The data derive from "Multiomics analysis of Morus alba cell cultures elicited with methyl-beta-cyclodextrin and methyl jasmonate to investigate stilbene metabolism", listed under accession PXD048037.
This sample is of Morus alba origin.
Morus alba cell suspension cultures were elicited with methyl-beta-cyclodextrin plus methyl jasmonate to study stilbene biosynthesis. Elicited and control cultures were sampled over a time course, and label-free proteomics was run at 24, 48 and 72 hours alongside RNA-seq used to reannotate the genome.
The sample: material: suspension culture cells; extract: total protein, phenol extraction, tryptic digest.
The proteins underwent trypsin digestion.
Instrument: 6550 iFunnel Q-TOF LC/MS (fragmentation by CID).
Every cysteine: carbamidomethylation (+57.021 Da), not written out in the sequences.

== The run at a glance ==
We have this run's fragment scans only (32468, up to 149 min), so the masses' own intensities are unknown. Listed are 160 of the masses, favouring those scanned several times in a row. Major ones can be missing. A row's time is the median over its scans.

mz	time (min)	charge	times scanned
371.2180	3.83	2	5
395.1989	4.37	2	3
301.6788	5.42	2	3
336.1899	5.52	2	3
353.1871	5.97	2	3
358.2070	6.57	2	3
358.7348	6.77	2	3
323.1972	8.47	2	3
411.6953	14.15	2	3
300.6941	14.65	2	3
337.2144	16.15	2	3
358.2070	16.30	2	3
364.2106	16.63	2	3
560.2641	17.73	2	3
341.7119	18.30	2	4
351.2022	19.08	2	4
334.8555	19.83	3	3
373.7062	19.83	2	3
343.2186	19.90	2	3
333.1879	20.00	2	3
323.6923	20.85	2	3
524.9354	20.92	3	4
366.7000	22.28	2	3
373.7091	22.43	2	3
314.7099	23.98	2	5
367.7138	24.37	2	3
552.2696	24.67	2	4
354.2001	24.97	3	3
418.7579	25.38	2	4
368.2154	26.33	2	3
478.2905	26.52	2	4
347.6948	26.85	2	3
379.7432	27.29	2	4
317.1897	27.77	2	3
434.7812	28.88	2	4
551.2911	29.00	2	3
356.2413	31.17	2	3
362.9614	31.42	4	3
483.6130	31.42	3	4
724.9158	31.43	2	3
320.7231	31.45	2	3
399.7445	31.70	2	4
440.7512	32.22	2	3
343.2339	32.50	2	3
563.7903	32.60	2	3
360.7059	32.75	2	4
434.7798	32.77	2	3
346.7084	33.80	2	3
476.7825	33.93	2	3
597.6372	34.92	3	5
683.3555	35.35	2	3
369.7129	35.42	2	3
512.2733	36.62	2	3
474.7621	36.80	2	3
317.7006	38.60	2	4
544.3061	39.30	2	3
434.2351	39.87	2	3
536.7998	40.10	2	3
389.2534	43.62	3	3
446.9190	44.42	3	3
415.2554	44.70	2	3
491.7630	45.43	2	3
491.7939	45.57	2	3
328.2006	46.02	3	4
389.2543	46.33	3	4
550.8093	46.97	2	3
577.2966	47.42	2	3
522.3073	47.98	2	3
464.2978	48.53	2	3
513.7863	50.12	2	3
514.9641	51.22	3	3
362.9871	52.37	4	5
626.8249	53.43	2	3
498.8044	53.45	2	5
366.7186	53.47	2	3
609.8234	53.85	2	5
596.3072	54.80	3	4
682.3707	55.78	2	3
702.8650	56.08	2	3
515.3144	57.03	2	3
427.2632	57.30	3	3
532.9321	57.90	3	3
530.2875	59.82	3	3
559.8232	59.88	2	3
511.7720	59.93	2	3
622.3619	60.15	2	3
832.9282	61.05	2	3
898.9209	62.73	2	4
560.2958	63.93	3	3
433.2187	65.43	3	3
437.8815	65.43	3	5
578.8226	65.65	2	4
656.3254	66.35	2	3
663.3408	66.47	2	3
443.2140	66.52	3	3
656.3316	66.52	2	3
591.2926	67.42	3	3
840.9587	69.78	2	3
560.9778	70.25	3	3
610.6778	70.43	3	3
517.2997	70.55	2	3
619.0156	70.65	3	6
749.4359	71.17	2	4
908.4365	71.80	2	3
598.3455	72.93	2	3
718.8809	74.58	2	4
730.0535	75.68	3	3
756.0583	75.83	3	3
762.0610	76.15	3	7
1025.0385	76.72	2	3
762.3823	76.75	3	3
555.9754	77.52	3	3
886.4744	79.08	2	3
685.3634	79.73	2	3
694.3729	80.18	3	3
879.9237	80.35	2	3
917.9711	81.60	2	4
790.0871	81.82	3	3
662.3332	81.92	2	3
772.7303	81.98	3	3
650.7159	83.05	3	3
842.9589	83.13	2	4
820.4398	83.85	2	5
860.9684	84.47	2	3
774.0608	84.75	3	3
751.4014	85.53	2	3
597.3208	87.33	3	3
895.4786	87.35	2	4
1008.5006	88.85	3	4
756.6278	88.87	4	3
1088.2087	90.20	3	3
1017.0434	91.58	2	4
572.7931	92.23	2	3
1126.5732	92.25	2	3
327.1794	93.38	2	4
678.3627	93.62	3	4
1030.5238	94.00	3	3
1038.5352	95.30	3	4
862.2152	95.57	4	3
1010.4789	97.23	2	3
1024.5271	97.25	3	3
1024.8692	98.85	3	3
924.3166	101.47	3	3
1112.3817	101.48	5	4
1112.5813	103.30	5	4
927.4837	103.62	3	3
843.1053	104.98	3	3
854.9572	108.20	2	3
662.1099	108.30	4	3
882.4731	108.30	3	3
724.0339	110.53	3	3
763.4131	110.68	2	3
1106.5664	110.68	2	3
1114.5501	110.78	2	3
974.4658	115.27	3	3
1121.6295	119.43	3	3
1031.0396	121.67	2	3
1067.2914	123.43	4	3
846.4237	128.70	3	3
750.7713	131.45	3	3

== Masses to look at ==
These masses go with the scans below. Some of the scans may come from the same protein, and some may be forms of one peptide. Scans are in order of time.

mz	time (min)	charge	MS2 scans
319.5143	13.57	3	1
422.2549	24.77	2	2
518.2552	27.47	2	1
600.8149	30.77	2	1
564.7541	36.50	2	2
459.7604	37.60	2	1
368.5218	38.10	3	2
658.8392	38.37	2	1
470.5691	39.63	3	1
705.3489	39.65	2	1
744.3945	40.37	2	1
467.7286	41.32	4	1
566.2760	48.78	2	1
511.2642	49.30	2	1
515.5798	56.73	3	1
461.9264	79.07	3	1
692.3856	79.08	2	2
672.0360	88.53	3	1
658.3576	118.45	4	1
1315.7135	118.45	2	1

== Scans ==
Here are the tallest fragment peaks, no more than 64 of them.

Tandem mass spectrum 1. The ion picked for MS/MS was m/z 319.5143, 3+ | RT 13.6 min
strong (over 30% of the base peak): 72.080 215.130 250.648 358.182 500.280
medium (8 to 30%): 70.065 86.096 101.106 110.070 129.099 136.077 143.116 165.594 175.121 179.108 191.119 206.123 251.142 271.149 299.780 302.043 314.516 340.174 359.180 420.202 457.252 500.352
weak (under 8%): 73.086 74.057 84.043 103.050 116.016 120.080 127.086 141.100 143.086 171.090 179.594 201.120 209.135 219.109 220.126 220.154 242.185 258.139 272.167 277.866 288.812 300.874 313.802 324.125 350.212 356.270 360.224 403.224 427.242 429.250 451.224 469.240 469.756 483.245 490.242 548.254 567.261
Hits:
* RNSVPLDR - good, 85%
Protein: Annexin (L484_022108, W9QYY2, Morus notabilis)
Assignments: 500.280 (y4+), 72.080 (V immonium), 250.648 (y4++), 358.182 (b3+), 457.252 (b4+), 271.149 (b2+), 70.065 (P immonium), 136.077 (b2++), 86.096 (L/I immonium), 340.174 (b3-H2O+), 175.121 (y1+), 220.126 (b4-H2O++), 403.224 (y3+), 179.594 (b3++), 483.245 (y4-NH3+)

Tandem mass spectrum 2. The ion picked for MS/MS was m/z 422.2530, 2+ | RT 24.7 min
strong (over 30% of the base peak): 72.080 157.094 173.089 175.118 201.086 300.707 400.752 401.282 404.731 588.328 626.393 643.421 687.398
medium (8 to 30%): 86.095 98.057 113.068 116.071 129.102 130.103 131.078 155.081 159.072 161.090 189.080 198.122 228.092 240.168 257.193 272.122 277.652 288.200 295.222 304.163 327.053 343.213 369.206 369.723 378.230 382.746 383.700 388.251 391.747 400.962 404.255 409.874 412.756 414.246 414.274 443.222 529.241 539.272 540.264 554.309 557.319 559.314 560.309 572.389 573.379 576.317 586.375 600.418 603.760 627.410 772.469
Hits:
* AEAK[+43.0058]ILR - good, 90%
Protein: Annexin (L484_022108, W9QYY2, Morus notabilis)
Assignments: 201.086 (b2+), 643.421 (y5+), 626.393 (y5-NH3+), 401.282 (y3+), 173.089 (a2+), 175.118 (y1+), 86.095 (L/I immonium), 539.272 (b5-NH3+), 443.222 (b4+), 288.200 (y2+), 772.469 (y6+), 572.389 (y4+), 272.122 (b3+)

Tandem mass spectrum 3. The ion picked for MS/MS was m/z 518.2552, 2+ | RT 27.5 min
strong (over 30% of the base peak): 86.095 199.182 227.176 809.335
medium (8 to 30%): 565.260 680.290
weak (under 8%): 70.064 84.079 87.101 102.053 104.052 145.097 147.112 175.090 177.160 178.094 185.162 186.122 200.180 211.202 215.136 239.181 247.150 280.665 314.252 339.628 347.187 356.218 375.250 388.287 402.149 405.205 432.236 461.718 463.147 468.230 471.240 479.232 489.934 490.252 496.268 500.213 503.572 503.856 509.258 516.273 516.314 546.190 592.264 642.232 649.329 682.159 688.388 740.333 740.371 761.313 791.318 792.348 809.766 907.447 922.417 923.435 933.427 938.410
Hits:
* LLEDSMAEK - firm, 99%
Protein: Chaperone protein ClpC (L484_005193, W9RJJ7, Morus notabilis)
Assignments: 86.095 (L/I immonium), 809.335 (y7+), 199.182 (a2+), 227.176 (b2+), 680.290 (y6+), 565.260 (y5+), 147.112 (y1+), 347.187 (y3+), 922.417 (y8+), 791.318 (y7-H2O+), 356.218 (b3+), 461.718 (y8++), 463.147 (internal EDSM), 104.052 (M immonium), 471.240 (b4+), 509.258 (precursor-H2O++)

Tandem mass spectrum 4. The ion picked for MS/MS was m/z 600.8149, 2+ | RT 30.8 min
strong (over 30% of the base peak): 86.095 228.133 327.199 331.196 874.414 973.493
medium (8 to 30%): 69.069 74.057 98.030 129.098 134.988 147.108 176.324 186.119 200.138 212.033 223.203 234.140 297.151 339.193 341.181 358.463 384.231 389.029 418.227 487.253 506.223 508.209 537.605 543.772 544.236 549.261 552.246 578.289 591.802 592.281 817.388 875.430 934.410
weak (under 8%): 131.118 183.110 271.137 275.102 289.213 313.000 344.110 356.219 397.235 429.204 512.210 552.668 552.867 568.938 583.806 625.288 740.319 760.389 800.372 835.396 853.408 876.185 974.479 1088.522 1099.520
Hits:
* LNVGGNDISPSK - firm, 99%
Protein: non-specific serine/threonine protein kinase (L484_004228, W9R6C4, Morus notabilis)
Assignments: 228.133 (b2+), 86.095 (L/I immonium), 331.196 (y3+), 973.493 (y10+), 874.414 (y9+), 327.199 (b3+), 487.253 (y10++), 200.138 (a2+), 418.227 (y4+), 384.231 (b4+), 817.388 (y8+), 234.140 (y2+), 591.802 (precursor-H2O++), 760.389 (y7+), 853.408 (b9-NH3+), 800.372 (y8-NH3+), 271.137 (internal NVG), 429.204 (y9-NH3++)

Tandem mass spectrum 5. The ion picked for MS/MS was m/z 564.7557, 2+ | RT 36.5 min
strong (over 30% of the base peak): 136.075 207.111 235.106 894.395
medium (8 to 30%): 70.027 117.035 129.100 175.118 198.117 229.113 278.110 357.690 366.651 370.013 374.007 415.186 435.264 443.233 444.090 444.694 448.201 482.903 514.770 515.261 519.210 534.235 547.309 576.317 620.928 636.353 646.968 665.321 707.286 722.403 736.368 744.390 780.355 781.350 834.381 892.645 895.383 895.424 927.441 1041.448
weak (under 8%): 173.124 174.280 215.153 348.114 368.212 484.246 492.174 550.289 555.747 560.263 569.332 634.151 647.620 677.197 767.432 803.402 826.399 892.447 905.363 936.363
Hits:
* AYNDDDFIR - good, 90%
Protein: Annexin (L484_022108, W9QYY2, Morus notabilis)
Assignments: 207.111 (a2+), 894.395 (y7+), 136.075 (Y immonium), 235.106 (b2+), 175.118 (y1+), 435.264 (y3+), 665.321 (y5+), 780.355 (y6+), 550.289 (y4+), 677.197 (b6-NH3+), 555.747 (precursor-H2O++), 936.363 (b8-H2O+)

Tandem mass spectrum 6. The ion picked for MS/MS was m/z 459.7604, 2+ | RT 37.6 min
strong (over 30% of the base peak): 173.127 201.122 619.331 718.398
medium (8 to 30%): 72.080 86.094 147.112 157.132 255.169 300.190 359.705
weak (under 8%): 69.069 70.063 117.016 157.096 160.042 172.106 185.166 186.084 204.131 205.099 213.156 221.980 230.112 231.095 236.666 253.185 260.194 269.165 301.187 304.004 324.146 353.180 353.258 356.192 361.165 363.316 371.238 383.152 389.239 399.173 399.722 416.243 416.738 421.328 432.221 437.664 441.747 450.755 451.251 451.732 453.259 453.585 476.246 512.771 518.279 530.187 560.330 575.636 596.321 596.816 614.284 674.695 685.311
Hits:
* SLVTEELK - firm, 99%
Protein: Chaperone protein ClpC (L484_005193, W9RJJ7, Morus notabilis)
Assignments: 173.127 (a2+), 718.398 (y6+), 201.122 (b2+), 619.331 (y5+), 72.080 (V immonium), 300.190 (b3+), 359.705 (y6++), 86.094 (L/I immonium), 147.112 (y1+), 518.279 (y4+), 450.755 (precursor-H2O++), 260.194 (y2+), 389.239 (y3+), 416.243 (y7++), 231.095 (internal TE), 451.251 (precursor-NH3++)

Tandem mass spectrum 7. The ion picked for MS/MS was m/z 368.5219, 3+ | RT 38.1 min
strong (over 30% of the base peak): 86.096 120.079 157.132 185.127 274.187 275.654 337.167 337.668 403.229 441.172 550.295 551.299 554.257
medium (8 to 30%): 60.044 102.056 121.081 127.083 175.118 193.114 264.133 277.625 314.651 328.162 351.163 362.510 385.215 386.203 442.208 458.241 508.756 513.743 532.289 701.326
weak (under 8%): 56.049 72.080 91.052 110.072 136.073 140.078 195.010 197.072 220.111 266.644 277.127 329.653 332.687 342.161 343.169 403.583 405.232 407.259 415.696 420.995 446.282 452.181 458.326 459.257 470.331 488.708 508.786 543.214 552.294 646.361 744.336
Hits:
* STHDLFEVR - firm, 99%
Protein: Annexin (L484_022108, W9QYY2, Morus notabilis)
Assignments: 120.079 (F immonium), 403.229 (y3+), 86.096 (L/I immonium), 274.187 (y2+), 550.295 (y4+), 275.654 (y4++), 441.172 (b4+), 554.257 (b5+), 60.044 (a1+), 362.510 (precursor-H2O+++), 175.118 (y1+), 458.241 (y7++), 102.056 (E immonium), 385.215 (y3-H2O+), 532.289 (y4-H2O+), 701.326 (b6+), 193.114 (y3-H2O++), 121.081 (F immonium iso1), 386.203 (y3-NH3+), 351.163 (b6++), 508.756 (y8++), 266.644 (y4-H2O++), 342.161 (b6-H2O++), 72.080 (V immonium), 646.361 (y5-NH3+), 110.072 (H immonium)

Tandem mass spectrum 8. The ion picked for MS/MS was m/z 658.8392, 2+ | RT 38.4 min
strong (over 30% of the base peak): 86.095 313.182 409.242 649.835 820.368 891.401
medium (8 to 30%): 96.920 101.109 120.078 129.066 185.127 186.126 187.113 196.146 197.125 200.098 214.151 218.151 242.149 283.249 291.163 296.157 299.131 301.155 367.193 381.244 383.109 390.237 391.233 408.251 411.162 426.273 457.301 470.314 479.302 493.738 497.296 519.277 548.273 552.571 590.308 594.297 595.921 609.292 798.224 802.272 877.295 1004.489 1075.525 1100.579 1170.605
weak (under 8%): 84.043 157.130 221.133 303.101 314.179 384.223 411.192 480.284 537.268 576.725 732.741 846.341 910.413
Hits:
* QLALADDAEVSGK - firm, 99%
Protein: Acyl carrier protein (L484_010227, W9REU6, Morus notabilis)
Assignments: 649.835 (precursor-H2O++), 86.095 (L/I immonium), 820.368 (y8+), 891.401 (y9+), 313.182 (b3+), 409.242 (b4-NH3+), 291.163 (y3+), 1075.525 (y11+), 426.273 (b4+), 479.302 (b5-H2O+), 185.127 (internal LA), 1004.489 (y10+), 214.151 (a2+), 242.149 (b2+), 390.237 (y4+), 590.308 (y6+), 296.157 (b3-NH3+), 493.738 (y10-H2O++), 519.277 (y5+), 1170.605 (y12-H2O+), 910.413 (b9-NH3+), 480.284 (b5-NH3+), 84.043 (E-H2O immonium)

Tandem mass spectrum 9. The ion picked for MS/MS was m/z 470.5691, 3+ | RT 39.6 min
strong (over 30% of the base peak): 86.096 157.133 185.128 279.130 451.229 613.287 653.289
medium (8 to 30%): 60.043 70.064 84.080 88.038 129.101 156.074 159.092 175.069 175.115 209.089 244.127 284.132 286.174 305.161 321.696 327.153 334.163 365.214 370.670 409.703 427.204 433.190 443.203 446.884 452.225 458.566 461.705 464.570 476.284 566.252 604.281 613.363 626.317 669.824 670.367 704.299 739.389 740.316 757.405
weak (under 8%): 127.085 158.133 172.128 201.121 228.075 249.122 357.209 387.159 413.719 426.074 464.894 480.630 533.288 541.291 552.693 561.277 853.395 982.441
Hits:
* ALDKELSSDFER - firm, 99%
Protein: Annexin (L484_022108, W9QYY2, Morus notabilis)
Assignments: 86.096 (L/I immonium), 157.133 (a2+), 613.287 (y10++), 185.128 (b2+), 451.229 (y3+), 653.289 (y5+), 566.252 (y4+), 60.043 (S immonium), 464.570 (precursor-H2O+++), 327.153 (y5++), 757.405 (b7+), 740.316 (y6+), 669.824 (y11++), 244.127 (internal DK), 670.367 (b6+), 446.884 (y11+++), 88.038 (D immonium), 175.115 (y1+), 84.080 (K-NH3 immonium), 175.069 (internal SS), 604.281 (y10-H2O++), 427.204 (y7++), 739.389 (b7-H2O+), 370.670 (y6++), 464.894 (precursor-NH3+++), 201.121 (internal LS), 982.441 (y8+), 357.209 (internal LDK), 413.719 (b8-H2O++), 853.395 (y7+)

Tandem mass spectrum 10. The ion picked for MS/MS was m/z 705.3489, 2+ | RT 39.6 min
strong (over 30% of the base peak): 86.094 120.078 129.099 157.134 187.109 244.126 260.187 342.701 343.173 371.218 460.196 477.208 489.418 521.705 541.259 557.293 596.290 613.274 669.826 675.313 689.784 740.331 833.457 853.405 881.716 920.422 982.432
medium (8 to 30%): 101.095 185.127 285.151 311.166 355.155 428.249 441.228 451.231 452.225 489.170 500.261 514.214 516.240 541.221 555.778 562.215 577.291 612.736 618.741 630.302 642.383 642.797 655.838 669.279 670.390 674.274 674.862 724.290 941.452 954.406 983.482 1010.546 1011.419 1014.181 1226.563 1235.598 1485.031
The same neutral mass as scan 9, at another charge and at about the same time. Shared peaks include scan 9's b2+, y3+, y6+, y7+, y8+ and y11++.
Hits:
* ALDKELSSDFER - firm, 99%
Protein: Annexin (L484_022108, W9QYY2, Morus notabilis)
Assignments: 86.094 (L/I immonium), 157.134 (a2+), 120.078 (F immonium), 669.826 (y11++), 853.405 (y7+), 740.331 (y6+), 982.432 (y8+), 557.293 (b5+), 428.249 (b4+), 185.127 (b2+), 451.231 (y3+), 642.383 (a6+), 941.452 (b9-H2O+), 670.390 (b6+), 1235.598 (b11+), 555.778 (y9++)

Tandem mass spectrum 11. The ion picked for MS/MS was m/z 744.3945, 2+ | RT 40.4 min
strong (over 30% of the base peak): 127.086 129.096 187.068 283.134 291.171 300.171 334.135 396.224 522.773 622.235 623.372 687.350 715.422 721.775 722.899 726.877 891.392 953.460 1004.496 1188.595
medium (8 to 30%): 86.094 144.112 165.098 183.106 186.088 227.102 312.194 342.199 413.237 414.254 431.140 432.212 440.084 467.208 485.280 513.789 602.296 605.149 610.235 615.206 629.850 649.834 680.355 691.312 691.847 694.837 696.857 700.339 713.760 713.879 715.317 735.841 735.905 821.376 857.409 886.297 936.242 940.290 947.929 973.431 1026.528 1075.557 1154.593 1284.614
Hits: no peptide assigned

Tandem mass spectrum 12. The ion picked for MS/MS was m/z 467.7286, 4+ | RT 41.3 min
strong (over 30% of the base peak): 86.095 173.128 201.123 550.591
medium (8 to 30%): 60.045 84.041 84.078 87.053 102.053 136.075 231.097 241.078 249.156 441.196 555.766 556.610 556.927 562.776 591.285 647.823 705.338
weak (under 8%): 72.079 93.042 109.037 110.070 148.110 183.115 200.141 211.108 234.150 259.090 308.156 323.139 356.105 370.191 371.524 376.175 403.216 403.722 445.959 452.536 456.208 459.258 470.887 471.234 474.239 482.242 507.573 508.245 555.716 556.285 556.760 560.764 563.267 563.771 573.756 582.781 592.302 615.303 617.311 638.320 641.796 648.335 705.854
Hits:
* SIEEDIAYHATGDYRK - firm, 99%
Protein: Annexin (L484_022108, W9QYY2, Morus notabilis)
Assignments: 173.128 (a2+), 86.095 (L/I immonium), 201.123 (b2+), 591.285 (y10++), 705.338 (y12++), 555.766 (y9++), 136.075 (Y immonium), 647.823 (y11++), 441.196 (b4-H2O+), 60.045 (a1+), 102.053 (E immonium), 231.097 (internal EE-CO), 474.239 (y8++), 582.781 (y10-NH3++), 110.070 (H immonium), 370.191 (y6++), 183.115 (b2-H2O+), 638.320 (y5+), 259.090 (internal EE)

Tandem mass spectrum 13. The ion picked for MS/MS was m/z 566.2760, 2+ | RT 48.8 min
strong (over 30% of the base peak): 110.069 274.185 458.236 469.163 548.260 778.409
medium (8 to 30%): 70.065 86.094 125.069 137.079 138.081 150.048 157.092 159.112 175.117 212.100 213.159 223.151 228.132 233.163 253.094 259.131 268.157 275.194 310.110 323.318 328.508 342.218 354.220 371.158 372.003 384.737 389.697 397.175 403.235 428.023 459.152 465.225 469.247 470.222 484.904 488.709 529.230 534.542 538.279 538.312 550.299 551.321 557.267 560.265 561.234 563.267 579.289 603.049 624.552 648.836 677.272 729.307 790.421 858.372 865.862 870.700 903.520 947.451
Relative to scan 7, this peptide measures about 27.99 Da heavier. The peaks in common include scan 7's y1+, y2+, y3+, y4+ and y7++. Shifted by that mass: scan 7's b4+ to 469.163, b6+ to 729.307.
Hits:
* [+27.9949]-STHDLFEVR - tentative, 55%
* S[+27.9949]THDLFEVR - speculative, 25%
* ST[+27.9949]HDLFEVR - speculative, 10%
Protein: Annexin (L484_022108, W9QYY2, Morus notabilis)
Assignments (best match): 274.185 (y2+), 110.069 (H immonium), 469.163 (b4+), 778.409 (y6+), 458.236 (y7++), 858.372 (b7+), 175.117 (y1+), 403.235 (y3+), 86.094 (L/I immonium), 557.267 (precursor-H2O++), 550.299 (y4+), 470.222 (b8-H2O++), 729.307 (b6+)

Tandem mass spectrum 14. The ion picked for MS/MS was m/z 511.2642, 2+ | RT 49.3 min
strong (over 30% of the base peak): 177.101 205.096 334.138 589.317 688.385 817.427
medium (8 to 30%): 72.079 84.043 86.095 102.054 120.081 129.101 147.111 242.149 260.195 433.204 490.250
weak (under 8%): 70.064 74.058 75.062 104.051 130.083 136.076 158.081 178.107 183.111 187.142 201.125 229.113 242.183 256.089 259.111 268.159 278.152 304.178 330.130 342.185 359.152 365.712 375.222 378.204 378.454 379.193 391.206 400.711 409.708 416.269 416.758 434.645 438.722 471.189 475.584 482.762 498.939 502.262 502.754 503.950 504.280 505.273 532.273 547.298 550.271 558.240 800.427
Hits:
* GFEVVDDIK - firm, 99%
Protein: Peroxidase (L484_018475, W9SE23, Morus notabilis)
Assignments: 177.101 (a2+), 205.096 (b2+), 688.385 (y6+), 334.138 (b3+), 589.317 (y5+), 817.427 (y7+), 433.204 (b4+), 260.195 (y2+), 490.250 (y4+), 84.043 (E-H2O immonium), 86.095 (L/I immonium), 72.079 (V immonium), 120.081 (F immonium), 147.111 (y1+), 102.054 (E immonium), 129.101 (y1-H2O+), 532.273 (b5+), 502.754 (precursor-NH3++), 375.222 (y3+), 502.262 (precursor-H2O++), 504.280 (a5+), 330.130 (internal VDD)

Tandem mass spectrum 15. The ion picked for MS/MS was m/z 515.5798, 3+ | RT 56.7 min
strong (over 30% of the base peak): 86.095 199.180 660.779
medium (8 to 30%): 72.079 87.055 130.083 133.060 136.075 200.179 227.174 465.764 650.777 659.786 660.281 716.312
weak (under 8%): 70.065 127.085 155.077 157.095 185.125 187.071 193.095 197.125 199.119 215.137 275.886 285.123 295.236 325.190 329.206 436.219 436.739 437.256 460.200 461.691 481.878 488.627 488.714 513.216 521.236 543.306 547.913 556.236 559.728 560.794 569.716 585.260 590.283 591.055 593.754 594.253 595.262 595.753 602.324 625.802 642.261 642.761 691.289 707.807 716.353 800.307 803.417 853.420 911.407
Hits: no peptide assigned

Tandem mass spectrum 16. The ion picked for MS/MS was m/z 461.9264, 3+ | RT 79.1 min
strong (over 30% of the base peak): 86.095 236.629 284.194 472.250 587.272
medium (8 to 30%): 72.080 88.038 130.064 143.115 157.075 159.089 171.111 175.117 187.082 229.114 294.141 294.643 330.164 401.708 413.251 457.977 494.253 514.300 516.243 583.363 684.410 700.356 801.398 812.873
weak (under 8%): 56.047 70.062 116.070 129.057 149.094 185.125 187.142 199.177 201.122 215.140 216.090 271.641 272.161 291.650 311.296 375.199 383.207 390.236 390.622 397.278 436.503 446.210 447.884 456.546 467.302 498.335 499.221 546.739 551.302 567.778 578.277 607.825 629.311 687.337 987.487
Hits:
* AVLLWTLDPAER - firm, 99%
Protein: Annexin (L484_022108, W9QYY2, Morus notabilis)
Assignments: 472.250 (y4+), 86.095 (L/I immonium), 236.629 (y4++), 284.194 (b3+), 587.272 (y5+), 171.111 (b2+), 143.115 (a2+), 72.080 (V immonium), 330.164 (internal TLD), 294.141 (y5++), 88.038 (D immonium), 175.117 (y1+), 700.356 (y6+), 159.089 (W immonium), 684.410 (b6+), 514.300 (internal LLWT), 583.363 (b5+), 413.251 (internal LLW), 494.253 (y8++), 516.243 (internal WTLD), 801.398 (y7+), 375.199 (y3+), 987.487 (y8+), 397.278 (b4+), 70.062 (P immonium)

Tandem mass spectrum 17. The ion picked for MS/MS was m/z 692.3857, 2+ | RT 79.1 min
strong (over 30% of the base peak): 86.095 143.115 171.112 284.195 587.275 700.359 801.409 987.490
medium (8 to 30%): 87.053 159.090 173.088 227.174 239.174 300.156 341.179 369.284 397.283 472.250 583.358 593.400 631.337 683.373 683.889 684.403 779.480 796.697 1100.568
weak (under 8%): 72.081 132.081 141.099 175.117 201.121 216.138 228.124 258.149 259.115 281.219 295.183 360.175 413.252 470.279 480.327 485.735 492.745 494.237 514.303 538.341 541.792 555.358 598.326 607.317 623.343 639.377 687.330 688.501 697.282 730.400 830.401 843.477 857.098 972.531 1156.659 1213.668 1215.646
Same neutral mass as scan 16, in a different charge state and at about the same time. Recurring here: scan 16's b5+, b6+, y1+, y4+, y5+, y6+, y7+ and y8+.
Hits:
* AVLLWTLDPAER - firm, 99%
Protein: Annexin (L484_022108, W9QYY2, Morus notabilis)
Assignments: 284.195 (b3+), 86.095 (L/I immonium), 987.490 (y8+), 801.409 (y7+), 587.275 (y5+), 171.112 (b2+), 143.115 (a2+), 700.359 (y6+), 472.250 (y4+), 397.283 (b4+), 369.284 (a4+), 159.090 (W immonium), 1100.568 (y9+), 583.358 (b5+), 684.403 (b6+), 227.174 (internal LL), 779.480 (b7-H2O+), 683.373 (precursor-H2O++), 72.081 (V immonium), 175.117 (y1+), 413.252 (internal LLW), 514.303 (internal LLWT), 598.326 (y10-H2O++), 485.735 (y8-NH3++)

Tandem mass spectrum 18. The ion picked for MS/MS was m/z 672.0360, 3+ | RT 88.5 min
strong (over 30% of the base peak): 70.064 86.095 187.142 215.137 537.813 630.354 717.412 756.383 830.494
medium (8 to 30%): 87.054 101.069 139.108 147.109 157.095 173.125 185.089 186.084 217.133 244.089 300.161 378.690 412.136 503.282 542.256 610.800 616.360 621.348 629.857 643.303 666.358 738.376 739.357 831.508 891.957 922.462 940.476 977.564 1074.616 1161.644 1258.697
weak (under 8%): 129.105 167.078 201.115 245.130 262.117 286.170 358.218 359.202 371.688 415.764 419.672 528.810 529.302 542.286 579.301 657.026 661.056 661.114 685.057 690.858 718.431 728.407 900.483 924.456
Hits:
* TLANENLPSPFLTLDQLK - firm, 99%
Protein: Peroxidase (L484_018475, W9SE23, Morus notabilis)
Assignments: 86.095 (L/I immonium), 537.813 (y9++), 70.064 (P immonium), 187.142 (a2+), 756.383 (b7+), 830.494 (y7+), 215.137 (b2+), 717.412 (y6+), 630.354 (y11++ iso1), 185.089 (internal PS), 629.857 (y11++), 616.360 (y5+), 940.476 (b9+), 922.462 (b9-H2O+), 666.358 (precursor-NH3+++), 1258.697 (y11+), 977.564 (y8+), 738.376 (b7-H2O+), 739.357 (b7-NH3+), 1074.616 (y9+), 643.303 (b6+), 621.348 (y11-NH3++), 1161.644 (y10+), 503.282 (y4+), 891.957 (y16-NH3++), 87.054 (N immonium), 529.302 (y9-NH3++), 900.483 (y16++), 528.810 (y9-H2O++)

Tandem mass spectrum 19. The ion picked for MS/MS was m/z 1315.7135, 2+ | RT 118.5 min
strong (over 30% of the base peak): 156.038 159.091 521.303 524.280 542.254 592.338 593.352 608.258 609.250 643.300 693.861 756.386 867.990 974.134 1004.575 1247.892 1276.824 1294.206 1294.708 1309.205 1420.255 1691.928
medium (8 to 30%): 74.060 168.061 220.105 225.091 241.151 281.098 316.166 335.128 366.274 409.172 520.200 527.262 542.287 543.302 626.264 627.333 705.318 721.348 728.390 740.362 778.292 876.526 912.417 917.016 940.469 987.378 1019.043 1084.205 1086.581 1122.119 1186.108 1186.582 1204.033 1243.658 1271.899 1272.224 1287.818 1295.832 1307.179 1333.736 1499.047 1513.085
Hits:
* TLANENLPSPFLTLDQLK[+43.0058]ANFLK - speculative, 35%
Protein: Peroxidase (L484_018475, W9SE23, Morus notabilis), if the peptide is right
Assignments: 756.386 (b7+), 592.338 (y5+), 1004.575 (y8+), 521.303 (y4+), 643.300 (b6+), 626.264 (b6-NH3+), 1307.179 (precursor-NH3++), 728.390 (a7+), 940.469 (b9+), 1333.736 (y11+), 1186.108 (b21++), 74.060 (a1+), 876.526 (y7+)

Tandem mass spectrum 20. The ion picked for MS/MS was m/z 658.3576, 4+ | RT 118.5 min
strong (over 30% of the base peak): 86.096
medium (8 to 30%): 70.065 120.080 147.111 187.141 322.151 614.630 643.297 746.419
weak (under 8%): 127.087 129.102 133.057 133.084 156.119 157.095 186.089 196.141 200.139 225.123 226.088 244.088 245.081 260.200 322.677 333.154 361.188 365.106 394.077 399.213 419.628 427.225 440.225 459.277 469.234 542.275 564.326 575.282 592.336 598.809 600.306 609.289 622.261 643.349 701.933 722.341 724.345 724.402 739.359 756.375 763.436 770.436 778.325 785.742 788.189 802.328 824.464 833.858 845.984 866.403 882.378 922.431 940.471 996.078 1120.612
Hits:
* TLANENLPSPFLTLDQLK[+43.0058]ANFLK - tentative, 40%
Protein: Peroxidase (L484_018475, W9SE23, Morus notabilis), if the peptide is right
Assignments: 86.096 (L/I immonium), 187.141 (a2+), 70.065 (P immonium), 147.111 (y1+), 120.080 (F immonium), 746.419 (y6-NH3+), 643.297 (b6+), 739.359 (b7-NH3+), 129.102 (y1-H2O+), 756.375 (b7+), 592.336 (y5+), 763.436 (y6+), 564.326 (y14+++), 260.200 (y2+), 845.984 (y14++), 940.471 (b9+), 333.154 (internal ANF), 244.088 (internal NE)

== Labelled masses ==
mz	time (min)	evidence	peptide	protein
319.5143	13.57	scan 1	RNSVPLDR	Annexin (W9QYY2)
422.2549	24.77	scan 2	AEAK[+43.0058]ILR	Annexin (W9QYY2)
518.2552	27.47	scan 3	LLEDSMAEK	Chaperone protein ClpC (W9RJJ7)
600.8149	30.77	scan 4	LNVGGNDISPSK	non-specific serine/threonine protein kinase (W9R6C4)
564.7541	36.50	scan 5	AYNDDDFIR	Annexin (W9QYY2)
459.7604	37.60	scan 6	SLVTEELK	Chaperone protein ClpC (W9RJJ7)
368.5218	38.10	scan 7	STHDLFEVR	Annexin (W9QYY2)
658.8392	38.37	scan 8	QLALADDAEVSGK	Acyl carrier protein (W9REU6)
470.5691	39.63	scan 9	ALDKELSSDFER	Annexin (W9QYY2)
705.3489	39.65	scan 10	ALDKELSSDFER	Annexin (W9QYY2)
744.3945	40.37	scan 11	no label	-
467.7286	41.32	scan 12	SIEEDIAYHATGDYRK	Annexin (W9QYY2)
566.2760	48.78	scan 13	[+27.9949]-STHDLFEVR (site uncertain)	Annexin (W9QYY2)
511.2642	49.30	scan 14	GFEVVDDIK	Peroxidase (W9SE23)
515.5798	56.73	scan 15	no label	-
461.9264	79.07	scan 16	AVLLWTLDPAER	Annexin (W9QYY2)
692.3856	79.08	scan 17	AVLLWTLDPAER	Annexin (W9QYY2)
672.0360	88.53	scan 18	TLANENLPSPFLTLDQLK	Peroxidase (W9SE23)
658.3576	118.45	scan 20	TLANENLPSPFLTLDQLK[+43.0058]ANFLK (only a guess)	Peroxidase (W9SE23), if the peptide is right
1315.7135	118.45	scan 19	TLANENLPSPFLTLDQLK[+43.0058]ANFLK (only a guess)	Peroxidase (W9SE23), if the peptide is right

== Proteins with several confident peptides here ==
- Scans 1, 2, 5, 7, 9, 10, 12, 13, 16 and 17: 7 peptides of Annexin (L484_022108, W9QYY2, Morus notabilis). These scans cover residues 64-87, 114-122, 132-147, 170-176, 183-191 and 286-293 of its 316 residues.
- Scans 3 and 6: 2 peptides of Chaperone protein ClpC (L484_005193, W9RJJ7, Morus notabilis). These scans cover residues 189-196 and 274-282 of its 323 residues.
- Scans 14 and 18: 2 peptides of Peroxidase (L484_018475, W9SE23, Morus notabilis). These scans cover residues 97-105 and 153-170 of its 339 residues. Scans 19 and 20 may belong here too.